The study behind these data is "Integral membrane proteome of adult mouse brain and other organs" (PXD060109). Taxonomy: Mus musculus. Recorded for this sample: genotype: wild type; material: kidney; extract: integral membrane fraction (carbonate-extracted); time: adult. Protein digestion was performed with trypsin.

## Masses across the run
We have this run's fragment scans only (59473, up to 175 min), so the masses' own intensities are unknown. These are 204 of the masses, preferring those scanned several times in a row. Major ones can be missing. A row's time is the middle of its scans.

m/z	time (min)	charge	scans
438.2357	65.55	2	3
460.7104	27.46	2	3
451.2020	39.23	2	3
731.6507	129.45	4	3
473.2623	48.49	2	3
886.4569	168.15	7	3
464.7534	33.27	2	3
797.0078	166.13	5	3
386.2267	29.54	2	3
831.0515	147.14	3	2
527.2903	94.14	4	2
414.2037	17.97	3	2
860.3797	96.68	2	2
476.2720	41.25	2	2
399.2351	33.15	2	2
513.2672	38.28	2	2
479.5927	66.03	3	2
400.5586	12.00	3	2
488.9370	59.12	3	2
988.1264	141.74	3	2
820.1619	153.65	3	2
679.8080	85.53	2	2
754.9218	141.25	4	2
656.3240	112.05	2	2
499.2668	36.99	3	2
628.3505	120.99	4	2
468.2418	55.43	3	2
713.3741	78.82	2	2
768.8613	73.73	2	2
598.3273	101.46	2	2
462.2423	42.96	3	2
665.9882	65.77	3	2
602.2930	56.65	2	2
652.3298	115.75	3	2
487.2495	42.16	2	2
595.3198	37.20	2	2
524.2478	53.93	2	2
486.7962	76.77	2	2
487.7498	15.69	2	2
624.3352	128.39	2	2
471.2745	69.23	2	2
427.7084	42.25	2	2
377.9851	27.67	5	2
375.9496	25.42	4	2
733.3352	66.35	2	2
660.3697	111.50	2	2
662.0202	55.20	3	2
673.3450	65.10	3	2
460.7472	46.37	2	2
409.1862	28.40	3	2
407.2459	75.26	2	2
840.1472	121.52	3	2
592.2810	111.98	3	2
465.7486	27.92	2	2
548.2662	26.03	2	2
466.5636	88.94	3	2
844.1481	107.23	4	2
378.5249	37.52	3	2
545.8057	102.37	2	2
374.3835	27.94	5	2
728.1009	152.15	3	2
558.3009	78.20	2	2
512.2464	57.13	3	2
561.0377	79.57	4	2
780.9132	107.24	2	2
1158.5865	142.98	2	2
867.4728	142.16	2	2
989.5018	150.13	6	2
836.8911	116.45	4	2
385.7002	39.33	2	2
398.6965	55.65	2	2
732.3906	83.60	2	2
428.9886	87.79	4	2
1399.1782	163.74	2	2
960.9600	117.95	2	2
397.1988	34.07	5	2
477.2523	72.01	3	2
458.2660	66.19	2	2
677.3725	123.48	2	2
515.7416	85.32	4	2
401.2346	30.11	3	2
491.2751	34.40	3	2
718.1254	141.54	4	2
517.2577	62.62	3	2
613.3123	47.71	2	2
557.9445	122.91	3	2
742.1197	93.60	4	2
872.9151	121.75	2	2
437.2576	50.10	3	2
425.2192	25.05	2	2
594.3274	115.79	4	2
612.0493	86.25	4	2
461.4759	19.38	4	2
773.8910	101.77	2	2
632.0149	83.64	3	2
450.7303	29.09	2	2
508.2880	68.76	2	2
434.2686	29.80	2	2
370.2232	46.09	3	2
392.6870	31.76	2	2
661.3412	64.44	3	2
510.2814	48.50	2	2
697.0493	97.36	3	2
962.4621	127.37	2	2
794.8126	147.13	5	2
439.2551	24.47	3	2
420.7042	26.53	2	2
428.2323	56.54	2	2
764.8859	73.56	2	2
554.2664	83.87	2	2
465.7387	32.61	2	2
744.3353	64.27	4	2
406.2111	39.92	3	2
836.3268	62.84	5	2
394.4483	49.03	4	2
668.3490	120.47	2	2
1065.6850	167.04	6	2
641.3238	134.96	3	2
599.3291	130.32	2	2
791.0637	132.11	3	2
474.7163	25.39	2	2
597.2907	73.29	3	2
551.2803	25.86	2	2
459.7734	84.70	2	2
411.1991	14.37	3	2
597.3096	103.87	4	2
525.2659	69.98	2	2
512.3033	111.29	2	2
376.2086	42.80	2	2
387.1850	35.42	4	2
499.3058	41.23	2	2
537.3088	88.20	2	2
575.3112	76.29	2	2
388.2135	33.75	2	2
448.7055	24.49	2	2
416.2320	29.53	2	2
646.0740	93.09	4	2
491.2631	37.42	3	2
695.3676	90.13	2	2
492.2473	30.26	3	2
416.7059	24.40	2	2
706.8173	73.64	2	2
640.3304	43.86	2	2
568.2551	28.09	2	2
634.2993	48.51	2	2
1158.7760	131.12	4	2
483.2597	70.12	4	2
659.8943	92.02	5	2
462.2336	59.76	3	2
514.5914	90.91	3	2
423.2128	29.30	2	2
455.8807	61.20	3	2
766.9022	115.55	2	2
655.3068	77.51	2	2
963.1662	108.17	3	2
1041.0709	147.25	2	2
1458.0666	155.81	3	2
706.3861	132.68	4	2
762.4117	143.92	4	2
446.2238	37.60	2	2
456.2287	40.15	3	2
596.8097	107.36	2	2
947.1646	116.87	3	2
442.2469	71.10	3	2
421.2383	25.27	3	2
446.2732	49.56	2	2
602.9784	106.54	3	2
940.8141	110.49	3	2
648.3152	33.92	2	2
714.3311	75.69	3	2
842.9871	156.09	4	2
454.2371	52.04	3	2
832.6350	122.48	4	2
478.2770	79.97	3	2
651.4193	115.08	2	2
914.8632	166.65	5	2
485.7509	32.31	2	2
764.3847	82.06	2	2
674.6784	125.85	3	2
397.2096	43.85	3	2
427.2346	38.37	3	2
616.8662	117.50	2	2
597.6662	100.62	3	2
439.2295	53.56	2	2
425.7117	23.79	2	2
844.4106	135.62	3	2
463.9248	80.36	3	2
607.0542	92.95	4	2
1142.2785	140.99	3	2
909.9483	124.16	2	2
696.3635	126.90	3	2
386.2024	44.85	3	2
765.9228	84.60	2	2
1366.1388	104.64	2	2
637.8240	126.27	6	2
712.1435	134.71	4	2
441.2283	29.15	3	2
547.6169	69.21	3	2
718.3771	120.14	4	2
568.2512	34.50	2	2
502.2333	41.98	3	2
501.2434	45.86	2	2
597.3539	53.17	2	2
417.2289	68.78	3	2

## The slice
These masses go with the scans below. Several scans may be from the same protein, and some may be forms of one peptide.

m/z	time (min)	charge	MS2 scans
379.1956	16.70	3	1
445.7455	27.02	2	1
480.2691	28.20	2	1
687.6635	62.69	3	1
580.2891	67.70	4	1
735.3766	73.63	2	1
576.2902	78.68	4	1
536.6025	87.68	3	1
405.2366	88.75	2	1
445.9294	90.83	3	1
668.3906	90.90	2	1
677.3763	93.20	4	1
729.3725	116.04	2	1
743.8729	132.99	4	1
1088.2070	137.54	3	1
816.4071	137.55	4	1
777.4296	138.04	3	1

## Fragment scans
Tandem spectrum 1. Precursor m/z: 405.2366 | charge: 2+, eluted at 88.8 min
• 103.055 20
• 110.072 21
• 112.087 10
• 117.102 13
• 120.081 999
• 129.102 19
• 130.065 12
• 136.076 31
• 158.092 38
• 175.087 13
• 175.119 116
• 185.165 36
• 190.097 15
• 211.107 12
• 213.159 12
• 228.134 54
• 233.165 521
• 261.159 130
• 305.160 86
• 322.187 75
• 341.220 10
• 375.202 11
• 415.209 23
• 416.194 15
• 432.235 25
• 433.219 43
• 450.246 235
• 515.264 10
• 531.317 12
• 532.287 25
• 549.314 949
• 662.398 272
Leading candidate: no reliable match

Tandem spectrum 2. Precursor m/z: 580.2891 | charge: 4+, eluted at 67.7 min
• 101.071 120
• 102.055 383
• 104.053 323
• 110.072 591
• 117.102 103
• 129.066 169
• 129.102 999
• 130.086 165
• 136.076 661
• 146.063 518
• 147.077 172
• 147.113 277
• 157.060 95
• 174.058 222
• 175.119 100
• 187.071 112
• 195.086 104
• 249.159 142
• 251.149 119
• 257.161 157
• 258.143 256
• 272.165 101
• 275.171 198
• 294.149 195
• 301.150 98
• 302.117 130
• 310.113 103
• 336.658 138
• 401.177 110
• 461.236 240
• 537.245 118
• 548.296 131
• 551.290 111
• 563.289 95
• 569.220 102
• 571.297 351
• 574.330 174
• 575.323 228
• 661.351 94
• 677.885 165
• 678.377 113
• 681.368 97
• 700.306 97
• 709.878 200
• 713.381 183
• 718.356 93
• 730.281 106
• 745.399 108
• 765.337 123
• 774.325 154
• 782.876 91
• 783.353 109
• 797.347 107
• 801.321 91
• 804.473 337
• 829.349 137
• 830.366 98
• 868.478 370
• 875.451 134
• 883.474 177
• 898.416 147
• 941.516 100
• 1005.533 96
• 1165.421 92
Leading candidate: VQGHDYEAGGSVIHPLNLHM[+15.9949]K
Confidence: good, 90%
Source protein: Prenylcysteine oxidase 1 (Pcyox1, Q9CQF9)
Annotation: y1-H2O 129.10; imm(Y) 136.08; imm(H) 110.07; imm(E) 102.06; y7 868.48; y7-CH4SO 804.47; imm(M) 104.05; y1 147.11; y13++ 709.88; y2 294.15; y1-NH3 130.09; y13-CH4SO++ 677.89; a3 257.16; b7 829.35; imm(Q) 101.07; b5 537.25; y9-NH3++ 551.29; y14++ 745.40; internal-GHD 310.11; internal-GGSV 301.15; y12++ 681.37; b6 700.31; y8 1005.53

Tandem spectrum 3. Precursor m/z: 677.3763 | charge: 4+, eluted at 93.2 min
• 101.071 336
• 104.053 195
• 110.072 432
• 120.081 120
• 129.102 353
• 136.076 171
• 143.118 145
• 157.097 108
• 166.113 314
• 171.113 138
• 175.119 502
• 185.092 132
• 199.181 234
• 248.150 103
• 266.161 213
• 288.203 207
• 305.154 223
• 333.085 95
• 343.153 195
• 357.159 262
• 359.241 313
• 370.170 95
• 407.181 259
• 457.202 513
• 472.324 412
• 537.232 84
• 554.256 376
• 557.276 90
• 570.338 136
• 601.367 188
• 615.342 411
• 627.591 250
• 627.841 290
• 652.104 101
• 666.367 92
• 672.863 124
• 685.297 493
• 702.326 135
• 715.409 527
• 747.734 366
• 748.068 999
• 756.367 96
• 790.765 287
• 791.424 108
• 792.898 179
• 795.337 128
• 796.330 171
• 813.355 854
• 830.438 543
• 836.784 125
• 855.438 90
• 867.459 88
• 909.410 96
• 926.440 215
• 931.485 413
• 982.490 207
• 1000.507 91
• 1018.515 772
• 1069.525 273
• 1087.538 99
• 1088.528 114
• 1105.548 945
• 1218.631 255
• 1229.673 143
Leading candidate: LLSGVLFHSNPALQPPAEHKPGLGAR
Confidence: tentative, 60%
Next best: something unlisted (tentative, 40%)
Source protein: Mannosyl-oligosaccharide 1,2-alpha-mannosidase IA (Man1a1, P45700), if the peptide is right
Annotation: y1 175.12; imm(H) 110.07; y12++ 615.34; imm(Q) 101.07; a2 199.18; y12 1229.67; y6 570.34; precursor-H2O++++ 672.86; imm(F) 120.08; b13-H2O++ 666.37

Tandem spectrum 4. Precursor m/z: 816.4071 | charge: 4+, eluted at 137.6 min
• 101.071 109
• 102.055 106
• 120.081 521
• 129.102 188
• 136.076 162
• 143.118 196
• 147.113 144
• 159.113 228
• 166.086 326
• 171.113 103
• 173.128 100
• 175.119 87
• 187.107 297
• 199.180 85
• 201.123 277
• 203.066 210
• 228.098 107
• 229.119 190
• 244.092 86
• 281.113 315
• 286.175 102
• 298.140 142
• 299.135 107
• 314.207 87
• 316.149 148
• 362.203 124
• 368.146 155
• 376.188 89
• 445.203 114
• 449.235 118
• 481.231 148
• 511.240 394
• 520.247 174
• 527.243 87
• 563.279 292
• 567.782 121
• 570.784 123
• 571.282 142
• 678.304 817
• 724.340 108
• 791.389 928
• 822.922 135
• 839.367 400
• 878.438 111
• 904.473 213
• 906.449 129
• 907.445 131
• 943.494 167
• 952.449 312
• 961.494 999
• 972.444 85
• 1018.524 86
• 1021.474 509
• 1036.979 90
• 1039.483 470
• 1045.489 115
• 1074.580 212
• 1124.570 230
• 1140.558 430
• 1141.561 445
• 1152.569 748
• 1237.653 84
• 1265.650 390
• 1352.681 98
Leading candidate: GTSAQELNEGLQDLDKNFEVLGILDNSSQK
Confidence: good, 90%
Source protein: Clarin-3 (Clrn3, Q8BHH8)
Annotation: y9 961.49; y7 791.39; y6 678.30; imm(F) 120.08; y5 563.28; y8 904.47; y10 1074.58; y1-H2O 129.10; y1 147.11; y3 362.20; y4 449.24; b19++ 1045.49; b5 445.20; imm(Q) 101.07; b3-H2O 228.10; b4-H2O 299.14; imm(E) 102.06; b19-NH3++ 1036.98; internal-FEV 376.19; b18-NH3++ 972.44

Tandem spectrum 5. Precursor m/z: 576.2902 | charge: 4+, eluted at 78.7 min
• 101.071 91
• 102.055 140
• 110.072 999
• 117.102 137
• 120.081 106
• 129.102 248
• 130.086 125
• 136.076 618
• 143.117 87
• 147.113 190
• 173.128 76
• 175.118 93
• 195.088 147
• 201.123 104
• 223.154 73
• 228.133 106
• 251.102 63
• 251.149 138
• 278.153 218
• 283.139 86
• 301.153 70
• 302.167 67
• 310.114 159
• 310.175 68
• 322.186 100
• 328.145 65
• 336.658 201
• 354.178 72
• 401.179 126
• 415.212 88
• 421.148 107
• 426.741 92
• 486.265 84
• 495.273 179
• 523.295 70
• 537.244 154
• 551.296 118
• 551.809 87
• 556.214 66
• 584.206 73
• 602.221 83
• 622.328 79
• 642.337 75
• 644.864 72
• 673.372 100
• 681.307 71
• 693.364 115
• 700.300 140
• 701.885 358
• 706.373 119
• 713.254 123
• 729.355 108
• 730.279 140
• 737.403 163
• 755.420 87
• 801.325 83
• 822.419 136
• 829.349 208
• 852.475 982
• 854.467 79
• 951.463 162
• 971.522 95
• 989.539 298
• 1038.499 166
Against scan 2, this peptide measures about 16.00 Da lighter. Recurring here: that scan's b5, b6, b7 and y1. Shifted by that mass, divided by the ion's charge: scan 2's y2 to 278.15, y7 to 852.48, y8 to 989.54, y12++ to 673.37, y13++ to 701.89.
Leading candidate: VQGHDYEAGGSVIHPLNLHMK
Confidence: firm, 99%
Source protein: Prenylcysteine oxidase 1 (Pcyox1, Q9CQF9)
Annotation: imm(H) 110.07; y7 852.48; imm(Y) 136.08; y13++ 701.89; y8 989.54; y1-H2O 129.10; y2 278.15; b7 829.35; y1 147.11; y8++ 495.27; y14++ 737.40; internal-GHD 310.11; b5 537.24; internal-GH 195.09; imm(E) 102.06; b6 700.30; internal-IH 251.15; y1-NH3 130.09; internal-PLNLHM 706.37; y13-NH3++ 693.36; b2 228.13; y12++ 673.37; y7++ 426.74; imm(Q) 101.07; y3 415.21; y6 755.42; y9++ 551.81; y5 642.34; internal-IH-CO 223.15; y11++ 644.86; internal-GGSV 301.15

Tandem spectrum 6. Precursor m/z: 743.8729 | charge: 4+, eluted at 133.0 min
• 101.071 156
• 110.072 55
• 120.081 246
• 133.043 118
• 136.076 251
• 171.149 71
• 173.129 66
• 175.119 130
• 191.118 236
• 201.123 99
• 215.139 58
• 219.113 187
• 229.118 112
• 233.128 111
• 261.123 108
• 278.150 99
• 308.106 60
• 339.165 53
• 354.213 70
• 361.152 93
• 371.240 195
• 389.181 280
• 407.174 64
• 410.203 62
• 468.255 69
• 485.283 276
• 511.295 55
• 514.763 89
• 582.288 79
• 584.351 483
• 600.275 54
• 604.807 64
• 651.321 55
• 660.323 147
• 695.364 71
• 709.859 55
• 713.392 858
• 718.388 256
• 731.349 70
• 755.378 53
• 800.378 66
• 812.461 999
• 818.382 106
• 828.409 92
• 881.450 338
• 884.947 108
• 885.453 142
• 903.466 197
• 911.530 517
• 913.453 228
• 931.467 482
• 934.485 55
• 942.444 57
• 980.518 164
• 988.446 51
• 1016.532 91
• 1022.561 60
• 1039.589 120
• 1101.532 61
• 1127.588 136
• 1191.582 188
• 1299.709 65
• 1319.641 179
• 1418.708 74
Leading candidate: ELGGAIDSGAAYVLEQASSHIGNSTQAAVR
Confidence: good, 90%
Source protein: Atlastin-3 (Atl3, Q91YH5)
Annotation: imm(Y) 136.08; y9 903.47; imm(Q) 101.07; y9-H2O 885.45; y1 175.12; y17++ 884.95; y16++ 828.41; b9 800.38; b5-H2O 410.20; a2 215.14; b11 942.44; imm(H) 110.07; y18++ 934.49; y15-NH3++ 755.38; b4-H2O 339.17
Likely also present: AFLDFHSLPYQVVEVNPVR (3+), giving b2 219.11; y3 371.24; y4 485.28; y5 584.35; y6 713.39; b6 731.35; y7 812.46; b7 818.38; y8 911.53; b8 931.47; y9 1039.59; b10 1191.58; y11 1299.71; b11 1319.64; b12 1418.71

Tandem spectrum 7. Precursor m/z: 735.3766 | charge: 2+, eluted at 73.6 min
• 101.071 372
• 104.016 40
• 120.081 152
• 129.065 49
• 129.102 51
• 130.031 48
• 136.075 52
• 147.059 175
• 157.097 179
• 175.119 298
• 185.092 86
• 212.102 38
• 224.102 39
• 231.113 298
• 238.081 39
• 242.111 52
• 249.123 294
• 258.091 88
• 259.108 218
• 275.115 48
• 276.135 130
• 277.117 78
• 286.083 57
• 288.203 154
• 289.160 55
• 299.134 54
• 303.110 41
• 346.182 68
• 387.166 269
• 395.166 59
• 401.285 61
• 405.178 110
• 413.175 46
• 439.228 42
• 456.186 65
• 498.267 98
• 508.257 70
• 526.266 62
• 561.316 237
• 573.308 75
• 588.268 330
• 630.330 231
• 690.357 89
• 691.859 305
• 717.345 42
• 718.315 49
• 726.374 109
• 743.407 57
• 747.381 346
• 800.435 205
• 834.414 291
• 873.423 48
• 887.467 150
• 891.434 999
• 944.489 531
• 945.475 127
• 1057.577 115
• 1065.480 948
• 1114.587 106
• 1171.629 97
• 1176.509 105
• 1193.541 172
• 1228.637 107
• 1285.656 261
Leading candidate: SPGGGGLGSGLGGGLGGGR
Confidence: firm, 99%
Source protein: Mannosyl-oligosaccharide 1,2-alpha-mannosidase IA (Man1a1, P45700)
Annotation: y12 944.49; y18++ 691.86; y1 175.12; y17 1285.66; y8 630.33; y10 800.44; a2 157.10; y11 887.47; y13 1057.58; precursor-H2O++ 726.37; y16 1228.64; y14 1114.59; a7 498.27; y15 1171.63; b2 185.09; y7 573.31; b7-H2O 508.26; y4 346.18; b7 526.27; b6-H2O 395.17; y9 743.41; y3 289.16; b4 299.13; b3 242.11; b6 413.18; internal-PGGGGL 439.23; b3-H2O 224.10; internal-PGG 212.10

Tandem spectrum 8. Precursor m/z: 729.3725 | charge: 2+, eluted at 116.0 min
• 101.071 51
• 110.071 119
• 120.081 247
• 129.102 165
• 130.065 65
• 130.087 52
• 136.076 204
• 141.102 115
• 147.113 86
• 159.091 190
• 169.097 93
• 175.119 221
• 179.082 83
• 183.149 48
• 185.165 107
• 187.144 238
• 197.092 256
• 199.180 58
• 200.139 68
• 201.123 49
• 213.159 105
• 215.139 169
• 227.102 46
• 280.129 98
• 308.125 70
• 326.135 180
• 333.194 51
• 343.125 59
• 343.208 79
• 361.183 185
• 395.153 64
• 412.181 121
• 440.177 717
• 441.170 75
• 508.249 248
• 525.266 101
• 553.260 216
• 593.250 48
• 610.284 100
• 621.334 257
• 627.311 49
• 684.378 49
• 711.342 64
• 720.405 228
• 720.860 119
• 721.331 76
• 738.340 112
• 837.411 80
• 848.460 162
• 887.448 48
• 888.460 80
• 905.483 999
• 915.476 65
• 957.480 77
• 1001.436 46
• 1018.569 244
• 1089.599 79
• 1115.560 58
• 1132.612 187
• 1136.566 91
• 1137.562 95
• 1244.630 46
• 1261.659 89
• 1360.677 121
Leading candidate: no peptide assigned

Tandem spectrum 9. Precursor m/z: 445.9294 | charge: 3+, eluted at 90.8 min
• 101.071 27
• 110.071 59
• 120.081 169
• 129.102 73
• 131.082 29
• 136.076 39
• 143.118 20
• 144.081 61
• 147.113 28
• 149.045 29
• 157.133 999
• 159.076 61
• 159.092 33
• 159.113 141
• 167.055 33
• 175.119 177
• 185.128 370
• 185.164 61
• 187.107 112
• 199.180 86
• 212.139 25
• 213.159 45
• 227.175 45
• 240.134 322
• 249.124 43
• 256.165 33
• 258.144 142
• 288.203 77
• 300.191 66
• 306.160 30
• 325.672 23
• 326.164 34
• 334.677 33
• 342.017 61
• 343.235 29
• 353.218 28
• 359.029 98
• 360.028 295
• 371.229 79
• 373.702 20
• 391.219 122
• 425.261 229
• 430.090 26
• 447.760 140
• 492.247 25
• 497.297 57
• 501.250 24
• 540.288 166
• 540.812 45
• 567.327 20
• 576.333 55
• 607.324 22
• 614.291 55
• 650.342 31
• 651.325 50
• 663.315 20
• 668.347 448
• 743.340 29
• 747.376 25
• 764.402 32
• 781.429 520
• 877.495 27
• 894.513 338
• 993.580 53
Leading candidate: ALASVLLQDHIR
Confidence: firm, 99%
Source protein: Atlastin-3 (Atl3, Q91YH5)
Annotation: a2 157.13; y6 781.43; y5 668.35; b2 185.13; y7 894.51; internal-ASV-H2O 240.13; y3 425.26; y1 175.12; y4 540.29; internal-ASV 258.14; internal-SV-CO 159.11; y7++ 447.76; y6++ 391.22; internal-SV 187.11; internal-LL-CO 199.18; internal-LASV 371.23; y2 288.20; internal-SVL 300.19; internal-AS 159.08; internal-VL-CO 185.16; imm(H) 110.07; y8++ 497.30; y10++ 576.33; y8 993.58; y5-NH3 651.33; y9++ 540.81; internal-LL 227.18; internal-VL 213.16; y5-NH3++ 326.16; y5++ 334.68; b3 256.17; y6-NH3 764.40; y5-H2O 650.34; internal-AS-CO 131.08; imm(Q) 101.07; y7-NH3 877.50; y5-H2O++ 325.67; y10-H2O++ 567.33

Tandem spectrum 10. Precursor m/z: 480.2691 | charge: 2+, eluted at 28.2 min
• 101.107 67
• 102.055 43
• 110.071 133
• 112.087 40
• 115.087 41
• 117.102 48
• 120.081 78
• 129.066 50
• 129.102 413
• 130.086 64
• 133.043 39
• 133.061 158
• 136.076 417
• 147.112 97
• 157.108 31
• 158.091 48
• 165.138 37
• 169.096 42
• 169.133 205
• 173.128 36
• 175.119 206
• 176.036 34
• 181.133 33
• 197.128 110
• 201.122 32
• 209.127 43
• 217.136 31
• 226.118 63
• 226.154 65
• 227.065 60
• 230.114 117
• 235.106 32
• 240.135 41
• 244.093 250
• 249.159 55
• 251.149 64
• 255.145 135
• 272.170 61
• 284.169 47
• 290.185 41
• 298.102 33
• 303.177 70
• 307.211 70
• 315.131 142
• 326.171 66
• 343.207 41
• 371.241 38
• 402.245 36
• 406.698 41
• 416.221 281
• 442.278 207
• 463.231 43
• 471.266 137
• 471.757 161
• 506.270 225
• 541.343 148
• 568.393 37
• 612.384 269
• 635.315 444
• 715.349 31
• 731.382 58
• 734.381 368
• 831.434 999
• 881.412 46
Leading candidate: KPVEYAPR
Confidence: firm, 99%
Source protein: Clarin-3 (Clrn3, Q8BHH8)
Annotation: y7 831.43; y5 635.32; imm(Y) 136.08; y6 734.38; y7++ 416.22; y4 506.27; y1 175.12; internal-PV-CO 169.13; precursor-NH3++ 471.76; precursor-H2O++ 471.27; y2-NH3 255.15; internal-PV 197.13; b3-H2O 307.21; a1 101.11; internal-PVE 326.17; b2 226.15; y2 272.17; y1-NH3 158.09; b2-NH3 209.13; imm(E) 102.06; internal-AP 169.10; y3 343.21; imm(R-NH3) 112.09; internal-YA 235.11; y1-H2O 157.11

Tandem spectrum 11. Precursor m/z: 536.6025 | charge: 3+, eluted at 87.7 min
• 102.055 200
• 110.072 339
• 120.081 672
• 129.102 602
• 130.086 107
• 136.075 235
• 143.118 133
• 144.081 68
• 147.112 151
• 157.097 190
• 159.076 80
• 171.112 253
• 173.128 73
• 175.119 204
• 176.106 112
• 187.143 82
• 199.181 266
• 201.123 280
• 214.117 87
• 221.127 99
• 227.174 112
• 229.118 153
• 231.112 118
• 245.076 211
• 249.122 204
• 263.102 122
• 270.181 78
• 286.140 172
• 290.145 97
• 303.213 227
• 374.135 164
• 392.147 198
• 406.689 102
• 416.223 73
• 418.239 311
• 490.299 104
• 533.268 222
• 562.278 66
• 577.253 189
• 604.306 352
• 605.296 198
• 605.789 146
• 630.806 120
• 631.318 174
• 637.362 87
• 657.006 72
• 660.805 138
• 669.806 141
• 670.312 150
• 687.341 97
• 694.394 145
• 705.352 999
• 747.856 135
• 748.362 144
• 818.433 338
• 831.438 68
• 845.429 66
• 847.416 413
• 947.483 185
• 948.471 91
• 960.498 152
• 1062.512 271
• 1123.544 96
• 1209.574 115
Leading candidate: LGVEFDEITADDRK
Confidence: firm, 99%
Source protein: Fatty acid-binding protein, adipocyte (Fabp4, P04117)
Annotation: y6 705.35; imm(F) 120.08; y1-H2O 129.10; y5 604.31; y7 818.43; y3 418.24; internal-VE-CO 201.12; y9 1062.51; b2 171.11; y2 303.21; y4 533.27; internal-DE 245.08; imm(E) 102.06; y10++ 605.30; internal-EFD 392.15; internal-GV 157.10; y8 947.48; internal-GVE 286.14; internal-EFD-H2O 374.14; internal-VE 229.12; y1 147.11; y11++ iso1 670.31; y13++ iso1 748.36; y11++ 669.81; y11-H2O++ 660.81; y13++ 747.86; a2 143.12; internal-FD 263.10; y10 1209.57; y1-NH3 130.09; y6-H2O 687.34; b3 270.18

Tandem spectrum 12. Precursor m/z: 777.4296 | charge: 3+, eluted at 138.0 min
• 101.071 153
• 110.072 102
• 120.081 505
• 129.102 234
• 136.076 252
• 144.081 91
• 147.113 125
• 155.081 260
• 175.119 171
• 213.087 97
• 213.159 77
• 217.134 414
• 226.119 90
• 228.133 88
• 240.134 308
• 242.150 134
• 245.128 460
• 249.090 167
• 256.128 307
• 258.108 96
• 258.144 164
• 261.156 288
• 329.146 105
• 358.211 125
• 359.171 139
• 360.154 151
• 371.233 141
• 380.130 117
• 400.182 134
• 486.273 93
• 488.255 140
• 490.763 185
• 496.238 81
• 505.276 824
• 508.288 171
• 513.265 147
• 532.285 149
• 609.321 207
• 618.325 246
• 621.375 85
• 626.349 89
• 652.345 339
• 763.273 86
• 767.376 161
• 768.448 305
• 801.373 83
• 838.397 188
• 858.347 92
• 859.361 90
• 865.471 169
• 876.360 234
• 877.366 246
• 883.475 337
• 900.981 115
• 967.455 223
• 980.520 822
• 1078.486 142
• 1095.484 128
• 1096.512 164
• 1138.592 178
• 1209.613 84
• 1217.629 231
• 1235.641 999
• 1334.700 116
Leading candidate: GTVLLADNVIVPGTPDFLAYVR
Confidence: firm, 99%
Source protein: Catechol O-methyltransferase (Comt, O88587)
Annotation: y11 1235.64; y8 980.52; imm(F) 120.08; b3-H2O 240.13; internal-PGT 256.13; y6 768.45; internal-PG 155.08; imm(Y) 136.08; y11++ 618.33; y11-H2O 1217.63; y11-H2O++ 609.32; y8++ 490.76; y10 1138.59; y1 175.12; y4 508.29; b9-H2O 865.47; b3 258.14; internal-PDF 360.15; y9-H2O++ 532.29; b4 371.23; internal-ADNV 400.18; y12 1334.70; internal-DNV 329.15; internal-PD 213.09; y5 621.38; internal-VL 213.16

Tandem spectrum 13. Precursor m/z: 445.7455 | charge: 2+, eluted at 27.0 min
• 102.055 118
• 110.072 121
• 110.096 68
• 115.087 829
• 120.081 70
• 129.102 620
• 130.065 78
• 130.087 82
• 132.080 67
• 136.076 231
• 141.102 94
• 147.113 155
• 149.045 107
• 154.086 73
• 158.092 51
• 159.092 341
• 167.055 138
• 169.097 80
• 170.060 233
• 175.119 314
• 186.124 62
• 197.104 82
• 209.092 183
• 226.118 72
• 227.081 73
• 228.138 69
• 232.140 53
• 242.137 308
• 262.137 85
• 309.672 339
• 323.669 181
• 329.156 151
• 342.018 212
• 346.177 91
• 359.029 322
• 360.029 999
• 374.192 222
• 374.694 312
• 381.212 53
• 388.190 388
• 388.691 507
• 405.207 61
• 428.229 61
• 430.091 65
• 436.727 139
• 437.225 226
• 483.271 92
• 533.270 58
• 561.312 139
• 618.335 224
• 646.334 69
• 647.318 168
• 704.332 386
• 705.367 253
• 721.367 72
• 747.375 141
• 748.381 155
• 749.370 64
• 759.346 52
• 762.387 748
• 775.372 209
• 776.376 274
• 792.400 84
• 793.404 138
Leading candidate: KGSGPAAFR
Confidence: firm, 99%
Source protein: Mannosyl-oligosaccharide 1,2-alpha-mannosidase IA (Man1a1, P45700)
Annotation: y8 762.39; y6++ 309.67; y1 175.12; y7 705.37; y6 618.34; y5 561.31; b2-NH3 169.10; internal-GPA 226.12; imm(F) 120.08; b2 186.12; y1-NH3 158.09

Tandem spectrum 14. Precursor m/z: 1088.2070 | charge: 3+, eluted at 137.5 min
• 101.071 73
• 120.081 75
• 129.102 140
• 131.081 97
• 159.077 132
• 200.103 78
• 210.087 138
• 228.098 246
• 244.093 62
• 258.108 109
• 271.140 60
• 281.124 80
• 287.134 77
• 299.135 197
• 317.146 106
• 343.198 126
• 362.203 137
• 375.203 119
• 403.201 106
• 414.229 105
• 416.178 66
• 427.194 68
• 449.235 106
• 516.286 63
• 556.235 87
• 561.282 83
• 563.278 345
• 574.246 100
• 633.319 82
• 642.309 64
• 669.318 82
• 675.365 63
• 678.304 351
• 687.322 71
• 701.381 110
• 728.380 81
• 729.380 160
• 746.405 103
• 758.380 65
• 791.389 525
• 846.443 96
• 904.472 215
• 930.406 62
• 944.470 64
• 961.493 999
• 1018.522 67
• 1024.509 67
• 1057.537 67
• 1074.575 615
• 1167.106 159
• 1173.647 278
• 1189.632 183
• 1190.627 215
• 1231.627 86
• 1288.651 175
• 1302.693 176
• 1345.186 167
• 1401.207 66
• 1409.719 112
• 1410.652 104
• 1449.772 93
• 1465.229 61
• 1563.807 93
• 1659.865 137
The same neutral mass as scan 4, in a different charge state and at about the same time. Recurring here: that scan's y3, y4, y5, y6, y7, y8, y9 and y10.
Leading candidate: GTSAQELNEGLQDLDKNFEVLGILDNSSQK
Confidence: firm, 99%
Source protein: Clarin-3 (Clrn3, Q8BHH8)
Annotation: y9 961.49; y10 1074.58; y7 791.39; y6 678.30; y5 563.28; y11 1173.65; b3-H2O 228.10; y8 904.47; b4-H2O 299.14; y12 1302.69; y23++ 1288.65; y24++ 1345.19; y21++ 1167.11; y1-H2O 129.10; y3 362.20; b2 159.08; y25++ 1409.72; internal-QE 258.11; b4 317.15; y4 449.24; b6 574.25; a2 131.08; y15++ 846.44; y14 1563.81; y13 1449.77; b6-H2O 556.24; y22++ 1231.63; b7-H2O 669.32; internal-AQ 200.10; internal-SAQ 287.13; imm(F) 120.08; imm(Q) 101.07; b7 687.32; b5-H2O 427.19; y25-NH3++ 1401.21; internal-SAQE 416.18; y9-NH3 944.47; internal-NE 244.09; b9 930.41; y26-NH3++ 1465.23

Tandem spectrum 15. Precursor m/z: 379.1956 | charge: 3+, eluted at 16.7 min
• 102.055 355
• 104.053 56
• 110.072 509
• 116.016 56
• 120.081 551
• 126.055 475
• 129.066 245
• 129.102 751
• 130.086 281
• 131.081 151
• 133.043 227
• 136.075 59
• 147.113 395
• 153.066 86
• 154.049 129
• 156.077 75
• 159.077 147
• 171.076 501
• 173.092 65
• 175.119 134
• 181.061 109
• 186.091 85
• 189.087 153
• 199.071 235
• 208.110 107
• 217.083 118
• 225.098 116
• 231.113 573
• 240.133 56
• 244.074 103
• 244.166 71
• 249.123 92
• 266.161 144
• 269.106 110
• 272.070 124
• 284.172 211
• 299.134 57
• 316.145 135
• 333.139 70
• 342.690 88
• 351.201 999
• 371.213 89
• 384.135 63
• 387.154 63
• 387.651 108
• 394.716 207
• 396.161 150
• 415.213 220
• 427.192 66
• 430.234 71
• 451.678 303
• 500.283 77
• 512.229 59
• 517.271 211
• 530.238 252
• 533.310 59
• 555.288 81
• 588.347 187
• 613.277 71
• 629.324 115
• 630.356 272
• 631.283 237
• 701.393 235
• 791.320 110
Leading candidate: EFASP[+15.9949]GQQKK
Confidence: good, 90%
Source protein: Voltage-gated monoatomic cation channel TMEM109 (Tmem109, Q3UBX0)
Annotation: y6++ 351.20; y1-H2O 129.10; imm(F) 120.08; y1 147.11; a1 102.06; y1-NH3 130.09; y6 701.39; y7++ 394.72; y5 588.35; a2 249.12; y6-NH3++ 342.69; internal-P[+15.9949]GQQK 555.29; y8++ 430.23; internal-P[+15.9949]GQQ 427.19; internal-P[+15.9949]GQ 299.13

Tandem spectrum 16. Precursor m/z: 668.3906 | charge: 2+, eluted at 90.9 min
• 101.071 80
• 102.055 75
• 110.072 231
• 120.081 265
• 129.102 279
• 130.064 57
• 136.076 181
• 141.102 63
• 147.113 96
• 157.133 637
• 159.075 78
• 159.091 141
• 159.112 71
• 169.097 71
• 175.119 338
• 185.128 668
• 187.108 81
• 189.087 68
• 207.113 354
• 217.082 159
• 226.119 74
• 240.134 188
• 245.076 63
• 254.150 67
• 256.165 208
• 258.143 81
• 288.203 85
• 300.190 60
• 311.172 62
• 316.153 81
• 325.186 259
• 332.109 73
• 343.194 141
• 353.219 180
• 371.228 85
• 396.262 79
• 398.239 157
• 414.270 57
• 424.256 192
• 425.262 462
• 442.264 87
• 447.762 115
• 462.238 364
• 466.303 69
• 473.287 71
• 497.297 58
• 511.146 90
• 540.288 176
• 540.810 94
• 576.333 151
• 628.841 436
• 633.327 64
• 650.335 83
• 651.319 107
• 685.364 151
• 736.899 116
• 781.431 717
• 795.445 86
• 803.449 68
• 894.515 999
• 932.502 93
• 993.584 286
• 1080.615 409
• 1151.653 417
The same neutral mass as scan 9, at another charge and at about the same time. Shared peaks include that scan's y4, y6, y7, y7++, y8, y8++, y9++ and y10++.
Leading candidate: ALASVLLQDHIR
Confidence: firm, 99%
Source protein: Atlastin-3 (Atl3, Q91YH5)
Annotation: y7 894.52; y6 781.43; b2 185.13; a2 157.13; y3 425.26; y10 1151.65; y9 1080.62; y1 175.12; y8 993.58; b4-H2O 325.19; imm(H) 110.07; b3 256.17; b5-H2O 424.26; internal-ASV-H2O 240.13; y4 540.29; y10++ 576.33; b4 343.19; y7++ 447.76; y5-NH3 651.32; y9++ 540.81; b5 442.26; internal-LASV 371.23; y2 288.20; y5-H2O 650.34; internal-ASV 258.14; internal-SV 187.11; imm(Q) 101.07; internal-AS 159.08; internal-SV-CO 159.11; internal-SV-H2O 169.10; internal-SVL 300.19; y8++ 497.30; a5 414.27

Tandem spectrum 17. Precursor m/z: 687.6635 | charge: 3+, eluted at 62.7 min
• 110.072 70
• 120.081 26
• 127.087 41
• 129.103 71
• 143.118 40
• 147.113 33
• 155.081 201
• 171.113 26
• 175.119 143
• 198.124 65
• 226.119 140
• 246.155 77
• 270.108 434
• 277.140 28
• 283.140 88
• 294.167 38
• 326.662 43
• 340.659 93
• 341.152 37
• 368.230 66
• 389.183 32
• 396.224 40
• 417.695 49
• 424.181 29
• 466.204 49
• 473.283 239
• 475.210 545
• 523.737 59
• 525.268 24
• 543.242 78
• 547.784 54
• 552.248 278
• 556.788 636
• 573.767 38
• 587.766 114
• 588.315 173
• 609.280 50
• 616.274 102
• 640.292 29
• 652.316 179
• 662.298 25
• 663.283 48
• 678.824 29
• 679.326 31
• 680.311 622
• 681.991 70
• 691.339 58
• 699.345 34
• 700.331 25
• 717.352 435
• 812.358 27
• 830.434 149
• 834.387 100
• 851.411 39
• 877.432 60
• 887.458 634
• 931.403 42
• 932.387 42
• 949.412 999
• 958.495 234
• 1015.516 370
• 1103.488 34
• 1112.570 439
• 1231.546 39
Leading candidate: HREEGAPGDPGAGLEDNLAR
Confidence: firm, 99%
Source protein: Mannosyl-oligosaccharide 1,2-alpha-mannosidase IA (Man1a1, P45700)
Annotation: b9 949.41; y11++ 556.79; y8 887.46; b6 680.31; b9++ 475.21; y11 1112.57; y6 717.35; internal-PGD 270.11; y10 1015.52; b4 552.25; y4 473.28; y9 958.50; internal-PG 155.08; a6 652.32; y5 588.32; y7 830.43; y1 175.12; internal-GAP 226.12; b12++ 587.77; b13++ 616.27; b8 834.39; b6++ 340.66; internal-GAPG 283.14; b11-H2O++ 543.24; y2 246.16; imm(H) 110.07; precursor-NH3+++ 681.99; b10++ 523.74; y14++ 691.34; y11-H2O++ 547.78; b5 609.28; b9-H2O++ 466.20; b8++ 417.70; b6-NH3 663.28; b9-H2O 931.40; b9-NH3 932.39; internal-PG-CO 127.09; internal-PGAGL 396.22; internal-GL-CO 143.12; b13 1231.55; b2 294.17; b11 1103.49; y6-H2O 699.35; b7++ 389.18; internal-PGDPG 424.18; b2-NH3 277.14; internal-GL 171.11; b6-H2O 662.30; y6-NH3 700.33; internal-PGAGLE 525.27

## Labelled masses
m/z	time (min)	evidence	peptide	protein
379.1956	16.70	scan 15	EFASP[+15.9949]GQQKK	Tmem109
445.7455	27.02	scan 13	KGSGPAAFR	Man1a1
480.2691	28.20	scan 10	KPVEYAPR	Clrn3
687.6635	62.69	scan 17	HREEGAPGDPGAGLEDNLAR	Man1a1
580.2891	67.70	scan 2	VQGHDYEAGGSVIHPLNLHM[+15.9949]K	Pcyox1
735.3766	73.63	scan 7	SPGGGGLGSGLGGGLGGGR	Man1a1
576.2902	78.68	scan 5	VQGHDYEAGGSVIHPLNLHMK	Pcyox1
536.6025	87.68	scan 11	LGVEFDEITADDRK	Fabp4
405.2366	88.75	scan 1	not assigned	-
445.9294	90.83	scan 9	ALASVLLQDHIR	Atl3
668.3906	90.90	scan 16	ALASVLLQDHIR	Atl3
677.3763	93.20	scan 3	LLSGVLFHSNPALQPPAEHKPGLGAR (uncertain)	Man1a1, if the peptide is right
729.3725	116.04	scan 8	not assigned	-
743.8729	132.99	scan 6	ELGGAIDSGAAYVLEQASSHIGNSTQAAVR	Atl3
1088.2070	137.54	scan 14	GTSAQELNEGLQDLDKNFEVLGILDNSSQK	Clrn3
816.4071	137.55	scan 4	GTSAQELNEGLQDLDKNFEVLGILDNSSQK	Clrn3
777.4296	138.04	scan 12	GTVLLADNVIVPGTPDFLAYVR	Comt

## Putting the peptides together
- Scans 4, 10 and 14: 2 peptides of Clarin-3 (Clrn3, Q8BHH8). These scans cover residues 58-87 and 214-221 of its 226 residues.
- Scans 6, 9 and 16: 2 peptides of Atlastin-3 (Atl3, Q91YH5). These scans cover residues 45-56 and 498-527 of its 541 residues.
- Scans 7, 13 and 17: 3 peptides of Mannosyl-oligosaccharide 1,2-alpha-mannosidase IA (Man1a1, P45700). These scans cover residues 12-39 and 106-125 of its 655 residues. Scan 3 may belong here too.